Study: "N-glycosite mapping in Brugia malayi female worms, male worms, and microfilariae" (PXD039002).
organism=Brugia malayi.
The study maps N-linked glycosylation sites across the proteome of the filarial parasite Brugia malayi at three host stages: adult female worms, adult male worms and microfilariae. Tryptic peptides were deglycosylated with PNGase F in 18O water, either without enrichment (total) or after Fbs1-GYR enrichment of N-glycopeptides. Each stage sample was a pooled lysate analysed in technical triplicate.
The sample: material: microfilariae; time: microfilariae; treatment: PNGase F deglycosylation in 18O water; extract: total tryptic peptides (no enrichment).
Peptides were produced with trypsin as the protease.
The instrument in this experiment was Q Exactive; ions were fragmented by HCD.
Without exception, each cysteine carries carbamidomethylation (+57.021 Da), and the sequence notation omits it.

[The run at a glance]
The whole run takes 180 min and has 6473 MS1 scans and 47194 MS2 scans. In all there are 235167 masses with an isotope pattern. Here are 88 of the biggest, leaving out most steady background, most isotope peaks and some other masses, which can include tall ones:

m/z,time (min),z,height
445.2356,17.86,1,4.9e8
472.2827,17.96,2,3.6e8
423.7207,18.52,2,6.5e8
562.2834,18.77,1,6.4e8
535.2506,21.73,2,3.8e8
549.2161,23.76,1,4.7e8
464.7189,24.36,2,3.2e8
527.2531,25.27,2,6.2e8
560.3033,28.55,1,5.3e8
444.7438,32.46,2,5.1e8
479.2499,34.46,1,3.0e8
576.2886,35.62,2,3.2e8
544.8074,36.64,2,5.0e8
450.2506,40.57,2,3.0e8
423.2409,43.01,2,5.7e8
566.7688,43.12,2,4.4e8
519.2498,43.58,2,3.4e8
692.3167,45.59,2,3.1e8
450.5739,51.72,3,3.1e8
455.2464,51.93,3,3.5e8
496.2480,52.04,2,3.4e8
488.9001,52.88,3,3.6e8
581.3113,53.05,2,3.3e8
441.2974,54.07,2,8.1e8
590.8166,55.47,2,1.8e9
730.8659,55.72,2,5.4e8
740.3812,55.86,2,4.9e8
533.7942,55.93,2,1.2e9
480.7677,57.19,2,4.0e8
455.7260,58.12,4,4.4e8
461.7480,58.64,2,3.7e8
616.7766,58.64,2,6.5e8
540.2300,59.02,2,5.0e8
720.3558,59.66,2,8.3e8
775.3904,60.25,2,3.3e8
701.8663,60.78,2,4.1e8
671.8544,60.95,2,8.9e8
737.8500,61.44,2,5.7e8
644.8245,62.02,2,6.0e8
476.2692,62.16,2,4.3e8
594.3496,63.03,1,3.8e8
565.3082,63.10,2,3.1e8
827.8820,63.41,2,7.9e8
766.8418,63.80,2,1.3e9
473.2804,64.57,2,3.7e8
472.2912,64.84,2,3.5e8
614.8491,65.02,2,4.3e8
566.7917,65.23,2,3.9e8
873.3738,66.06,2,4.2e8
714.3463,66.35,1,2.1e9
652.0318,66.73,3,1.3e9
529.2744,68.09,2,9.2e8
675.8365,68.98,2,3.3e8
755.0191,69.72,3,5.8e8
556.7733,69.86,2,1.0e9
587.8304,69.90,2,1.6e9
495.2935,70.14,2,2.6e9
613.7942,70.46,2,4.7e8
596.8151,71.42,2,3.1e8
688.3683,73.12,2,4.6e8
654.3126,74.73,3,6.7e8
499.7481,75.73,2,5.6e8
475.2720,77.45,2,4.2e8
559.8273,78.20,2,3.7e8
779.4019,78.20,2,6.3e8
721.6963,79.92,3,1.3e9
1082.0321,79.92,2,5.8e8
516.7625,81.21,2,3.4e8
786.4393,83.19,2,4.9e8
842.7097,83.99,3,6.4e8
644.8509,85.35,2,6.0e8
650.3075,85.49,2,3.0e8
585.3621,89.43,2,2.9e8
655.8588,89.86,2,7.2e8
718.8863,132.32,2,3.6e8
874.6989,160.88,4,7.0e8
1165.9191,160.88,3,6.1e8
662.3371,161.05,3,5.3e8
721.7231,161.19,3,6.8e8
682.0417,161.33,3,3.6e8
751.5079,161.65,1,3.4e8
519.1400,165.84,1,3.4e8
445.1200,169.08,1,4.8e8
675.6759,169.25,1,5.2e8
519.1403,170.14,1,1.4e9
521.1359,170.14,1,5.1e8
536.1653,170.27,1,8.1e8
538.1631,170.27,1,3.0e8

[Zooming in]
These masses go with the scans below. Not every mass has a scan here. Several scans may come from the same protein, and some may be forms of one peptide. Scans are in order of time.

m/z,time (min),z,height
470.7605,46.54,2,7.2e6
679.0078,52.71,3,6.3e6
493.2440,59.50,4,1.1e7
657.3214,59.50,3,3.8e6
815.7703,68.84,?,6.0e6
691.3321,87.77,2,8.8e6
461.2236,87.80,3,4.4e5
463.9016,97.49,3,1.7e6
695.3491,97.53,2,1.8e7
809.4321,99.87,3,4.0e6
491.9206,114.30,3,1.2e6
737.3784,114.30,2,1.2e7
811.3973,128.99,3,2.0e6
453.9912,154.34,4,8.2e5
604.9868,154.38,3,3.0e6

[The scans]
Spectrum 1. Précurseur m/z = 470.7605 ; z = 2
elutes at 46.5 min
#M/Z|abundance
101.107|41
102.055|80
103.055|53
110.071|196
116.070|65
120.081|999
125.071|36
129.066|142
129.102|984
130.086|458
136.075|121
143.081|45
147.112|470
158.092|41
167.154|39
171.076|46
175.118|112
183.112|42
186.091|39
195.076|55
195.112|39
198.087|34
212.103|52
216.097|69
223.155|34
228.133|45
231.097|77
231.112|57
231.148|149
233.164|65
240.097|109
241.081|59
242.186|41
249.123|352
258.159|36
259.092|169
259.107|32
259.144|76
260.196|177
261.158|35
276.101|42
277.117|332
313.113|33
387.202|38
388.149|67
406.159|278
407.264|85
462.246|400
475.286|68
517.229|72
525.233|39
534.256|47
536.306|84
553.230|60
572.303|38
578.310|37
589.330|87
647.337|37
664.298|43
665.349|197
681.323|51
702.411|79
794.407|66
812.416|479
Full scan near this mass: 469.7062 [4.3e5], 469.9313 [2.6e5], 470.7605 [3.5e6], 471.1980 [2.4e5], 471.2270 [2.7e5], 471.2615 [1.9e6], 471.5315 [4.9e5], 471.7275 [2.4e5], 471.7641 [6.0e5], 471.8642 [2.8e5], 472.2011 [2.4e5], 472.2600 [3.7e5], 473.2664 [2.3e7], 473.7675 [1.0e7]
Candidates:
1) KFEEFLK	99%
Source protein: BMA-SPC-1 (Bma-spc-1, A0A0H5S2L4)
Matched peaks: 101.11 a1 | 102.06 Imm-E | 120.08 Imm-F | 129.10 y1-H2O | 130.09 y1-NH3 | 147.11 y1 | 231.10 EE-CO internal | 233.16 FL-CO internal | 241.08 EE-H2O internal | 242.19 y2-H2O | 249.12 FE-CO internal | 258.16 b2-H2O | 259.09 EE internal | 259.11 FE-H2O internal | 259.14 b2-NH3 | 260.20 y2 | 261.16 FL internal | 277.12 FE internal | 387.20 b3-H2O | 388.15 FEE-H2O internal | 406.16 FEE internal | 407.26 y3 | 462.25 precursor-NH3 2+ | 517.23 b4-NH3 | 534.26 b4 | 536.31 y4 | 553.23 FEEF internal | 647.34 y5-H2O | 664.30 b5-NH3 | 665.35 y5 | 681.32 b5 | 794.41 b6 | 812.42 y6

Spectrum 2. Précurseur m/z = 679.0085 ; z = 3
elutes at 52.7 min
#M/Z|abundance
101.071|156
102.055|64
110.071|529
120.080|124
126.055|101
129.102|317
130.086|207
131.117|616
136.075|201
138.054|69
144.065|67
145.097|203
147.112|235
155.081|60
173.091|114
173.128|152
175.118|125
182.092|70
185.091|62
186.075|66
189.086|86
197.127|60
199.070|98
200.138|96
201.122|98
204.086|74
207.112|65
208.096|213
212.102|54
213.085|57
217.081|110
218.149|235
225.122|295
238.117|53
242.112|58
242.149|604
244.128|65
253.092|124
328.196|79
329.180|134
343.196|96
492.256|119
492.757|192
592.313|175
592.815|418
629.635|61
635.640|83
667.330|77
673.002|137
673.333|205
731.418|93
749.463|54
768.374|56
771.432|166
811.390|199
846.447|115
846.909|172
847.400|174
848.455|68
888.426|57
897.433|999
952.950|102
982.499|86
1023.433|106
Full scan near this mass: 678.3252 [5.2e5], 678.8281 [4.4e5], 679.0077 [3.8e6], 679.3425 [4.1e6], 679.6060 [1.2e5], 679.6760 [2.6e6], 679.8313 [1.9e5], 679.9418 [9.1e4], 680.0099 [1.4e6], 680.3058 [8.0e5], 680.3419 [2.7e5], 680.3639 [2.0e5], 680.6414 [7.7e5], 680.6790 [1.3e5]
Candidates:
1) LQTASEESFRDPTNLQAK	90%
Source protein: BMA-SPC-1 (Bma-spc-1, A0A0H5S2L4)
Matched peaks: 101.07 Imm-Q | 102.06 Imm-E | 120.08 Imm-F | 129.10 y1-H2O | 130.09 y1-NH3 | 147.11 y1 | 200.14 y2-H2O | 201.12 y2-NH3 | 218.15 y2 | 225.12 b2-NH3 | 242.15 b2 | 328.20 y3-H2O | 329.18 y3-NH3 | 343.20 b3 | 673.00 precursor-H2O 3+ | 673.33 precursor-NH3 3+ | 771.43 y7 | 811.39 y14 2+ | 846.91 y15 2+ | 888.43 y16-H2O 2+ | 897.43 y16 2+ | 952.95 y17-NH3 2+

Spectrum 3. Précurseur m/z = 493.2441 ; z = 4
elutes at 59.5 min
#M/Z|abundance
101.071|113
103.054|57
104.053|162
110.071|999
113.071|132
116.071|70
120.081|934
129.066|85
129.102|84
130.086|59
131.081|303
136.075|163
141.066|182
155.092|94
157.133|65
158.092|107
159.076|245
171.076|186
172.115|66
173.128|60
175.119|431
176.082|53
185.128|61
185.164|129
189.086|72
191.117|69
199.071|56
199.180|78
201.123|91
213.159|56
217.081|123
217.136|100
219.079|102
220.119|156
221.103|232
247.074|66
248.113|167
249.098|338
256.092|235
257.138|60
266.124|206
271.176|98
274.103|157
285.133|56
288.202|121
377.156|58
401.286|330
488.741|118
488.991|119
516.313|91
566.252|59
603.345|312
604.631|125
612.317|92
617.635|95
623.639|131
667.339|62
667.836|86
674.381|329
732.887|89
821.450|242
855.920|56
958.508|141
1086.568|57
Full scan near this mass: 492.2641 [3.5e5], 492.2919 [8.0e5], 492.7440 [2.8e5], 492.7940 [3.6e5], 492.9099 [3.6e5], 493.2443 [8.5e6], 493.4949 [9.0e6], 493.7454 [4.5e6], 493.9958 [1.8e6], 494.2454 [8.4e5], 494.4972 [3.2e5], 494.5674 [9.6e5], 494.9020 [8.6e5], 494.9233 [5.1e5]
Candidates:
1) TGTDMIQHQHFASDIIR	99%
Source protein: BMA-SPC-1 (Bma-spc-1, A0A0H5S2L4)
Matched peaks: 101.07 Imm-Q | 104.05 Imm-M | 110.07 Imm-H | 120.08 Imm-F | 131.08 a2 | 141.07 b2-H2O | 158.09 y1-NH3 | 159.08 b2 | 175.12 y1 | 189.09 TD-CO internal | 199.07 TD-H2O internal | 217.08 TD internal | 219.08 DM-CO internal | 247.07 DM internal | 256.09 GTD-H2O internal | 257.14 HF-CO internal | 266.12 QH internal | 271.18 y2-NH3 | 274.10 GTD internal | 285.13 HF internal | 288.20 y2 | 401.29 y3 | 488.74 precursor-H2O 4+ | 488.99 precursor-NH3 4+ | 516.31 y4 | 566.25 b10-H2O 2+ | 603.35 y5 | 604.63 y15 3+ | 612.32 y10 2+ | 623.64 y16 3+ | 667.34 y11-H2O 2+ | 667.84 y11-NH3 2+ | 674.38 y6 | 732.89 y12 2+ | 821.45 y7 | 855.92 y14 2+ | 958.51 y8 | 1086.57 y9

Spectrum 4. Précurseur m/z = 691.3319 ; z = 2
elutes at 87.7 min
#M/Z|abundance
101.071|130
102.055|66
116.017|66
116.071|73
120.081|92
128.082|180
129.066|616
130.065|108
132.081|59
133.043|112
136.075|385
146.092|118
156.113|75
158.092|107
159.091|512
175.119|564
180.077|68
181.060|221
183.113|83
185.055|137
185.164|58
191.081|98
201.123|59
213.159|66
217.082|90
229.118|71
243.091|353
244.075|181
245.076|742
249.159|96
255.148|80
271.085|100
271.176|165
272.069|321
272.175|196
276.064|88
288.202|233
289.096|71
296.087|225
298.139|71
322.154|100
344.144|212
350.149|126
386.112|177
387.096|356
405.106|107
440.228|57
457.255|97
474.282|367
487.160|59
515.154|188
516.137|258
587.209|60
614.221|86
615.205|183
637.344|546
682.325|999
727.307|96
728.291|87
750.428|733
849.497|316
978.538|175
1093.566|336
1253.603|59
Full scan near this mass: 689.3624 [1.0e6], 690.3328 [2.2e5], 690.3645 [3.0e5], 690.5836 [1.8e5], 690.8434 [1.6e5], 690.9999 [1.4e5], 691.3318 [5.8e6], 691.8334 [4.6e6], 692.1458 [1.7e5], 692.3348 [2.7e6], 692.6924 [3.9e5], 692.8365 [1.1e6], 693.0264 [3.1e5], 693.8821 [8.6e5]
Candidates:
1) QCDEVLYWIR	99%
Source protein: BMA-SPC-1 (Bma-spc-1, A0A0H5S2L4)
Matched peaks: 101.07 a1 | 102.06 Imm-E | 133.04 Imm-C(cam) | 136.08 Imm-Y | 158.09 y1-NH3 | 159.09 Imm-W | 175.12 y1 | 185.16 VL-CO internal | 201.12 EV-CO internal | 213.16 VL internal | 217.08 DE-CO internal | 229.12 EV internal | 245.08 DE internal | 271.09 b2-H2O | 271.18 y2-NH3 | 272.07 b2-NH3 | 276.06 CD internal | 288.20 y2 | 289.10 b2 | 322.15 YW-CO internal | 344.14 DEV internal | 350.15 YW internal | 386.11 b3-H2O | 387.10 b3-NH3 | 405.11 CDE internal | 457.26 y3-NH3 | 474.28 y3 | 515.15 b4-H2O | 516.14 b4-NH3 | 614.22 b5-H2O | 615.21 b5-NH3 | 637.34 y4 | 682.33 precursor-H2O 2+ | 727.31 b6-H2O | 728.29 b6-NH3 | 750.43 y5 | 849.50 y6 | 978.54 y7 | 1093.57 y8 | 1253.60 y9

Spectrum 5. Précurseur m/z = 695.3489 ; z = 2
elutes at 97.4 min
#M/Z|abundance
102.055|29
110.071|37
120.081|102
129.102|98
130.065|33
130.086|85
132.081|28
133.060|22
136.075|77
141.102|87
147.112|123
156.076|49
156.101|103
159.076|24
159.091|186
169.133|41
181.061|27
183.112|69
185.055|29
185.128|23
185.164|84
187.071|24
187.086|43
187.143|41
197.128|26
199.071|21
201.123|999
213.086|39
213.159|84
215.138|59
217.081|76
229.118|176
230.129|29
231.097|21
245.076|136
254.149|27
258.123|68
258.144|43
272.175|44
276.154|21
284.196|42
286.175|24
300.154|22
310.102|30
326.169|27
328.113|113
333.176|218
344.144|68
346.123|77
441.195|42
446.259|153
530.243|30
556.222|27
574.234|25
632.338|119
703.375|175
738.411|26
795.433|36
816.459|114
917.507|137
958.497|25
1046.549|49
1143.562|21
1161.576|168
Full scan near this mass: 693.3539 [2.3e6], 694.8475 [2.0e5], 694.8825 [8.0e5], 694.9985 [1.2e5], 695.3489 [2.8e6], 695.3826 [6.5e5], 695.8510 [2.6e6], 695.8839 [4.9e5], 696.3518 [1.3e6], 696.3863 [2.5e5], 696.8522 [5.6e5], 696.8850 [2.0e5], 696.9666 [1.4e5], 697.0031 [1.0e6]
Candidates:
1) DIDETLAWIGEK	99%
Source protein: BMA-SPC-1 (Bma-spc-1, A0A0H5S2L4)
Matched peaks: 102.06 Imm-E | 129.10 y1-H2O | 130.09 y1-NH3 | 147.11 y1 | 159.08 GE-CO internal | 159.09 Imm-W | 185.13 LA internal | 187.07 GE internal | 187.14 TL-CO internal | 197.13 TL-H2O internal | 201.12 a2 | 213.09 ET-H2O internal | 215.14 TL internal | 217.08 DE-CO internal | 229.12 b2 | 230.13 AW-CO internal | 231.10 ET internal | 245.08 DE internal | 258.12 AW internal | 258.14 y2-H2O | 276.15 y2 | 286.18 TLA internal | 300.15 IGE internal | 328.11 DET-H2O internal | 333.18 y3 | 344.14 b3 | 346.12 DET internal | 446.26 y4 | 556.22 b5-H2O | 574.23 b5 | 632.34 y5 | 703.38 y6 | 816.46 y7 | 917.51 y8 | 1046.55 y9 | 1143.56 y10-H2O | 1161.58 y10

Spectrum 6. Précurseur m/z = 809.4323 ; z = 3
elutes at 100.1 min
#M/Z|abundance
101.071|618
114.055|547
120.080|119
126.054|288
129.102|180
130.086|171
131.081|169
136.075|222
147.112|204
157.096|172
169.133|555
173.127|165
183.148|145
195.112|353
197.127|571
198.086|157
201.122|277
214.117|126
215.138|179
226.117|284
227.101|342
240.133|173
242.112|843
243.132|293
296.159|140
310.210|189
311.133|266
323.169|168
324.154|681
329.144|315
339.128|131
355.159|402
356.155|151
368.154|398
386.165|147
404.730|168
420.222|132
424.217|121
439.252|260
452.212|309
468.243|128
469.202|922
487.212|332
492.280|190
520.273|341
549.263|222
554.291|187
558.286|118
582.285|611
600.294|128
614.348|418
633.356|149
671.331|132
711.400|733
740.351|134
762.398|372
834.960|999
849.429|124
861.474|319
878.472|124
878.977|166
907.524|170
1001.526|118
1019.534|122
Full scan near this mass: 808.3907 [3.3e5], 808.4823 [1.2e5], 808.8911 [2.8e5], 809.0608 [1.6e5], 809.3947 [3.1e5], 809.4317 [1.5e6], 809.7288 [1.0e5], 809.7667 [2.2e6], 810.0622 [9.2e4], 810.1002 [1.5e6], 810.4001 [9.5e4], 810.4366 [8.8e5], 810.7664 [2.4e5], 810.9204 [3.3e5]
Candidates:
1) [Acetyl]-AQSGTIASPPEPVLEVPPPQEIK	99%
Source protein: BMA-SPC-1 (Bma-spc-1, A0A0H5S2L4)
Matched peaks: 101.07 Imm-Q | 114.06 b1 | 129.10 y1-H2O | 130.09 y1-NH3 | 147.11 y1 | 169.13 PV-CO internal | 195.11 PP internal | 197.13 PV internal | 214.12 a2 | 215.14 TI internal | 226.12 PQ internal | 227.10 PE internal | 242.11 b2 | 243.13 LE internal | 310.21 PVL internal | 311.13 b3-H2O | 323.17 PPQ internal | 324.15 PPE internal | 329.14 b3 | 355.16 PQE internal | 368.15 b4-H2O | 386.17 b4 | 404.73 y7 2+ | 420.22 PPPQ internal | 439.25 EPVL internal | 452.21 PPQE internal | 468.24 PQEI internal | 469.20 b5-H2O | 487.21 b5 | 520.27 PPEPV internal | 549.26 PPPQE internal | 582.29 b6-H2O | 600.29 b6 | 614.35 y5 | 633.36 PPEPVL internal | 671.33 b7 | 711.40 y6 | 740.35 b8-H2O | 834.96 y15 2+ | 878.47 y16 2+ | 878.98 y16 2+ isotope | 907.52 y8 | 1019.53 y9-NH3

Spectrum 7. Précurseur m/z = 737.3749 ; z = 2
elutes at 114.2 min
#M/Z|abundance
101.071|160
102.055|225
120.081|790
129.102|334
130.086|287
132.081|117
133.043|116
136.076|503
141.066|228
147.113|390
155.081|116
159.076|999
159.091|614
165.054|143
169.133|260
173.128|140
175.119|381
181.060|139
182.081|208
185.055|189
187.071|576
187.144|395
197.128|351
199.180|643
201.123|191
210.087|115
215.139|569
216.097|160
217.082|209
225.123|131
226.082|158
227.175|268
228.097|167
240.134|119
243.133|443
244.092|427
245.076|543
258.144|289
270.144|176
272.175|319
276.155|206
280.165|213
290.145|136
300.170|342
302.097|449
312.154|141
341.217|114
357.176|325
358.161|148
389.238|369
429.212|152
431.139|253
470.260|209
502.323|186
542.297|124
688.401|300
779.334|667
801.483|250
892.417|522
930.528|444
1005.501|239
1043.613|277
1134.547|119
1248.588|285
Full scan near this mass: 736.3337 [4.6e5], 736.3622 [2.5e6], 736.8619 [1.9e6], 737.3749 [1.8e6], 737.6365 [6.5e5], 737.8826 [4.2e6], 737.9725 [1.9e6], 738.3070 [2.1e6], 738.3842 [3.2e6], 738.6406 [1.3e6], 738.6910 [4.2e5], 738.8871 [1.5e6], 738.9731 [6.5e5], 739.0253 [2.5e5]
Candidates:
1) DADELEIWILEK	99%
Source protein: BMA-SPC-1 (Bma-spc-1, A0A0H5S2L4)
Matched peaks: 102.06 Imm-E | 129.10 y1-H2O | 130.09 y1-NH3 | 147.11 y1 | 159.08 a2 | 159.09 Imm-W | 187.07 b2 | 258.14 y2-H2O | 276.16 y2 | 302.10 b3 | 358.16 DEL internal | 389.24 y3 | 429.21 EIW internal | 431.14 b4 | 502.32 y4 | 542.30 LEIW internal | 688.40 y5 | 801.48 y6 | 930.53 y7 | 1043.61 y8
Probably mixed in: LINELISCLEDR, charge 2, m/z 737.88; its peaks: 175.12 y1 | 227.18 b2 | 290.15 y2 | 341.22 b3 | 470.26 b4 | 779.33 y6 | 892.42 y7 | 1005.50 y8 | 1134.55 y9 | 1248.59 y10

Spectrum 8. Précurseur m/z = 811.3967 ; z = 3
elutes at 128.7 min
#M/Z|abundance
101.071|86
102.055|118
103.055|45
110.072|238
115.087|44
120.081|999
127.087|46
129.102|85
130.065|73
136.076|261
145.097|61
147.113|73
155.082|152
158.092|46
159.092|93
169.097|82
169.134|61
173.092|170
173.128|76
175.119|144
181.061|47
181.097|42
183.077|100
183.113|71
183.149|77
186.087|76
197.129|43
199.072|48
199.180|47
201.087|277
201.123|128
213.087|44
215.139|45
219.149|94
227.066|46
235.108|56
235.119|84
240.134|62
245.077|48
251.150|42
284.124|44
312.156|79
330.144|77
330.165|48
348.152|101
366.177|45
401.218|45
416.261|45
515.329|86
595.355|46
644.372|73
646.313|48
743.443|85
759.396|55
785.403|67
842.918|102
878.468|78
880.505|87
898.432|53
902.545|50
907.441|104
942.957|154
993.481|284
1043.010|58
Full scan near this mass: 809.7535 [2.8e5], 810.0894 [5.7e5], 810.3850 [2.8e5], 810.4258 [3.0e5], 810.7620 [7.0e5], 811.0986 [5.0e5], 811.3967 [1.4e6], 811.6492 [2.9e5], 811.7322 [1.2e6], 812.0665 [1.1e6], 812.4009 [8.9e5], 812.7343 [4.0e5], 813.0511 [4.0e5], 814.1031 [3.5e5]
Candidates:
1) EAFVTAEDFGQDLEHVEVLQR	99%
Source protein: BMA-SPC-1 (Bma-spc-1, A0A0H5S2L4)
Matched peaks: 101.07 Imm-Q | 102.06 a1 | 110.07 Imm-H | 120.08 Imm-F | 158.09 y1-NH3 | 173.09 a2 | 173.13 VT-CO internal | 175.12 y1 | 183.08 b2-H2O | 183.11 VT-H2O internal | 186.09 GQ internal | 201.09 b2 | 201.12 VT internal | 227.07 ED-H2O internal | 245.08 ED internal | 330.14 b3-H2O | 348.15 b3 | 366.18 EHV internal | 416.26 y3 | 515.33 y4 | 644.37 y5 | 743.44 y6 | 785.40 y13 2+ | 842.92 y14 2+ | 880.51 y7 | 898.43 y15-H2O 2+ | 907.44 y15 2+ | 942.96 y16 2+ | 993.48 y17 2+ | 1043.01 y18 2+

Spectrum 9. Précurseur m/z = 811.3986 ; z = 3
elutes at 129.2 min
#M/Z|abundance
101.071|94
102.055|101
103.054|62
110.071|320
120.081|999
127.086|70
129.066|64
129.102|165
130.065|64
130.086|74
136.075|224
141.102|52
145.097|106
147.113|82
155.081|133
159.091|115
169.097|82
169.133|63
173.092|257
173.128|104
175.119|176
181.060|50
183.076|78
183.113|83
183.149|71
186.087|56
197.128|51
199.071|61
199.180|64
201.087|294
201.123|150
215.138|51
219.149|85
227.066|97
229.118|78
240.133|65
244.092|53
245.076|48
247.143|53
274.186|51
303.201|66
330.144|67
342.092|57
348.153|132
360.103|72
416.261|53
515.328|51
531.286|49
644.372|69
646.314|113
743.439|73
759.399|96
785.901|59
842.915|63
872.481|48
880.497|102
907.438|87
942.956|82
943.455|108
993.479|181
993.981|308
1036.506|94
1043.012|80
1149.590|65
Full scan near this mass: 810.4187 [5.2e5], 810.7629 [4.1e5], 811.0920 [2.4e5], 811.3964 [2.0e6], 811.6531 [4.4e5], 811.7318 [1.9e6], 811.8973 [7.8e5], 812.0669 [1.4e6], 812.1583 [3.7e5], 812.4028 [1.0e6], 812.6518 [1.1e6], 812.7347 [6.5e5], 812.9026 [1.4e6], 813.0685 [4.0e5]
The same precursor as scan 8. Shared peaks include that scan's y5, y6, y7, y14 2+, y15 2+, y16 2+, y17 2+ and y18 2+.
Candidates:
1) EAFVTAEDFGQDLEHVEVLQR	99%
Source protein: BMA-SPC-1 (Bma-spc-1, A0A0H5S2L4)
Matched peaks: 101.07 Imm-Q | 102.06 a1 | 110.07 Imm-H | 120.08 Imm-F | 173.09 a2 | 173.13 VT-CO internal | 175.12 y1 | 183.08 b2-H2O | 183.11 VT-H2O internal | 186.09 GQ internal | 201.09 b2 | 201.12 VT internal | 219.15 FV-CO internal | 227.07 ED-H2O internal | 229.12 DL internal | 244.09 QD internal | 245.08 ED internal | 247.14 FV internal | 330.14 b3-H2O | 348.15 b3 | 416.26 y3 | 515.33 y4 | 644.37 y5 | 743.44 y6 | 842.92 y14 2+ | 880.50 y7 | 907.44 y15 2+ | 942.96 y16 2+ | 943.46 y16 2+ isotope | 993.48 y17 2+ | 993.98 y17 2+ isotope | 1043.01 y18 2+

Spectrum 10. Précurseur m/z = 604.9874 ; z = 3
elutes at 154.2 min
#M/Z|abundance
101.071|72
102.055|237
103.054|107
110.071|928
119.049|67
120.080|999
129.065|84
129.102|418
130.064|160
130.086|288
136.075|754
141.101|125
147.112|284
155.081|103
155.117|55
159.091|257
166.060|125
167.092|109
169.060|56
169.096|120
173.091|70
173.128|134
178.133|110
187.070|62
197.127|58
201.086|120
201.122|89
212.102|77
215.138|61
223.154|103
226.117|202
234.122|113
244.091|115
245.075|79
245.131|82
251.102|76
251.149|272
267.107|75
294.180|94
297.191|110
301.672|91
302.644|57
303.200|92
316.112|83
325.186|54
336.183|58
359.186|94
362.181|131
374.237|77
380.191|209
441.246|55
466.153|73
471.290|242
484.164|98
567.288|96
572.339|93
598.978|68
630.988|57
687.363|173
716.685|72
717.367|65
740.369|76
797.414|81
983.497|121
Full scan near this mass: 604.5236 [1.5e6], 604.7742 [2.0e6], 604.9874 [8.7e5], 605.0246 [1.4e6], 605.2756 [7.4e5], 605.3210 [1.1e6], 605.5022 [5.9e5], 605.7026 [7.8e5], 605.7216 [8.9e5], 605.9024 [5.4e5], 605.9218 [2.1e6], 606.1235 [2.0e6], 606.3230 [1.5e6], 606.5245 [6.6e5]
Candidates:
1) LHELHSLWDQLFFK	99%
Source protein: BMA-SPC-1 (Bma-spc-1, A0A0H5S2L4)
Matched peaks: 101.07 Imm-Q | 102.06 Imm-E | 110.07 Imm-H | 120.08 Imm-F | 129.10 y1-H2O | 130.09 y1-NH3 | 147.11 y1 | 159.09 Imm-W | 173.13 SL-CO internal | 201.12 SL internal | 223.15 a2 | 244.09 DQ internal | 251.15 b2 | 267.11 HE internal | 294.18 y2 | 359.19 b6 2+ | 362.18 b3-H2O | 380.19 b3 | 441.25 y3 | 567.29 y13 3+ | 598.98 precursor-H2O 3+ | 717.37 b6 | 797.41 y6 | 983.50 y7

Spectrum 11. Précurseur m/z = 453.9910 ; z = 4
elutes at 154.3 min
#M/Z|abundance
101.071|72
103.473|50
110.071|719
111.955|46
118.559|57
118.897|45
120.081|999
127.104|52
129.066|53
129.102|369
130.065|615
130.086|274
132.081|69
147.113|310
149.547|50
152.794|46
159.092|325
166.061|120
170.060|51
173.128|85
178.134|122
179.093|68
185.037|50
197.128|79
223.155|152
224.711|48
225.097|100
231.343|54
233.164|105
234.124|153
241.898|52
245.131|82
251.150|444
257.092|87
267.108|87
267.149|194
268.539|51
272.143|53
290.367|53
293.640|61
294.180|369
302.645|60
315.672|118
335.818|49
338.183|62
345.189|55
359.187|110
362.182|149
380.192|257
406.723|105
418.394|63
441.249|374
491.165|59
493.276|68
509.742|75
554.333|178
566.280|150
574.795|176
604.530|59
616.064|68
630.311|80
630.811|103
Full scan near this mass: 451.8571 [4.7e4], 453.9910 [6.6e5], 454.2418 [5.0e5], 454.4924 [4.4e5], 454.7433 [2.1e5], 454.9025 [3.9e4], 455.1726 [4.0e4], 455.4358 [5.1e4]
Same neutral mass as scan 10, in a different charge state and at about the same time. Recurring here: scan 10's b2, b3, b6 2+, y1, y2 and y3.
Candidates:
1) LHELHSLWDQLFFK	99%
Source protein: BMA-SPC-1 (Bma-spc-1, A0A0H5S2L4)
Matched peaks: 101.07 Imm-Q | 110.07 Imm-H | 120.08 Imm-F | 129.10 y1-H2O | 130.09 y1-NH3 | 147.11 y1 | 159.09 Imm-W | 223.16 a2 | 225.10 HS internal | 251.15 b2 | 267.11 HE internal | 294.18 y2 | 315.67 b5 2+ | 338.18 LHS internal | 359.19 b6 2+ | 362.18 b3-H2O | 380.19 b3 | 406.72 b7-H2O 2+ | 441.25 y3 | 493.28 b4 | 554.33 y4 | 566.28 b9 2+ | 630.31 b10 2+ | 630.81 b10 2+ isotope

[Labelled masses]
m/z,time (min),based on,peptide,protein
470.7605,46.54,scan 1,KFEEFLK,Bma-spc-1
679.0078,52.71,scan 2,LQTASEESFRDPTNLQAK,Bma-spc-1
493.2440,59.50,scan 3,TGTDMIQHQHFASDIIR,Bma-spc-1
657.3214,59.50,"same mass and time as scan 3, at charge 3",TGTDMIQHQHFASDIIR,Bma-spc-1
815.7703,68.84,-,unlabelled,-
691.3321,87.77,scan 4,QCDEVLYWIR,Bma-spc-1
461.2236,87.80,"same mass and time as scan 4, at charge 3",QCDEVLYWIR,Bma-spc-1
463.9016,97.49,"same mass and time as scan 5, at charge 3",DIDETLAWIGEK,Bma-spc-1
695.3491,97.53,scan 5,DIDETLAWIGEK,Bma-spc-1
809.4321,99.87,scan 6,[Acetyl]-AQSGTIASPPEPVLEVPPPQEIK,Bma-spc-1
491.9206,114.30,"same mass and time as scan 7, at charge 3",DADELEIWILEK,Bma-spc-1
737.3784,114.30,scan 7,DADELEIWILEK,Bma-spc-1
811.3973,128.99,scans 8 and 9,EAFVTAEDFGQDLEHVEVLQR,Bma-spc-1
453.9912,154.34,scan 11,LHELHSLWDQLFFK,Bma-spc-1
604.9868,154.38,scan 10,LHELHSLWDQLFFK,Bma-spc-1

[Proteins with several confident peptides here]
- Scans 1, 2, 3, 4, 5, 6, 7, 8, 9, 10 and 11: 9 peptides of BMA-SPC-1 (Bma-spc-1, A0A0H5S2L4). These scans cover residues 2-24, 69-98, 122-138, 141-154, 174-183, 186-213 and 280-291 of its 2424 residues.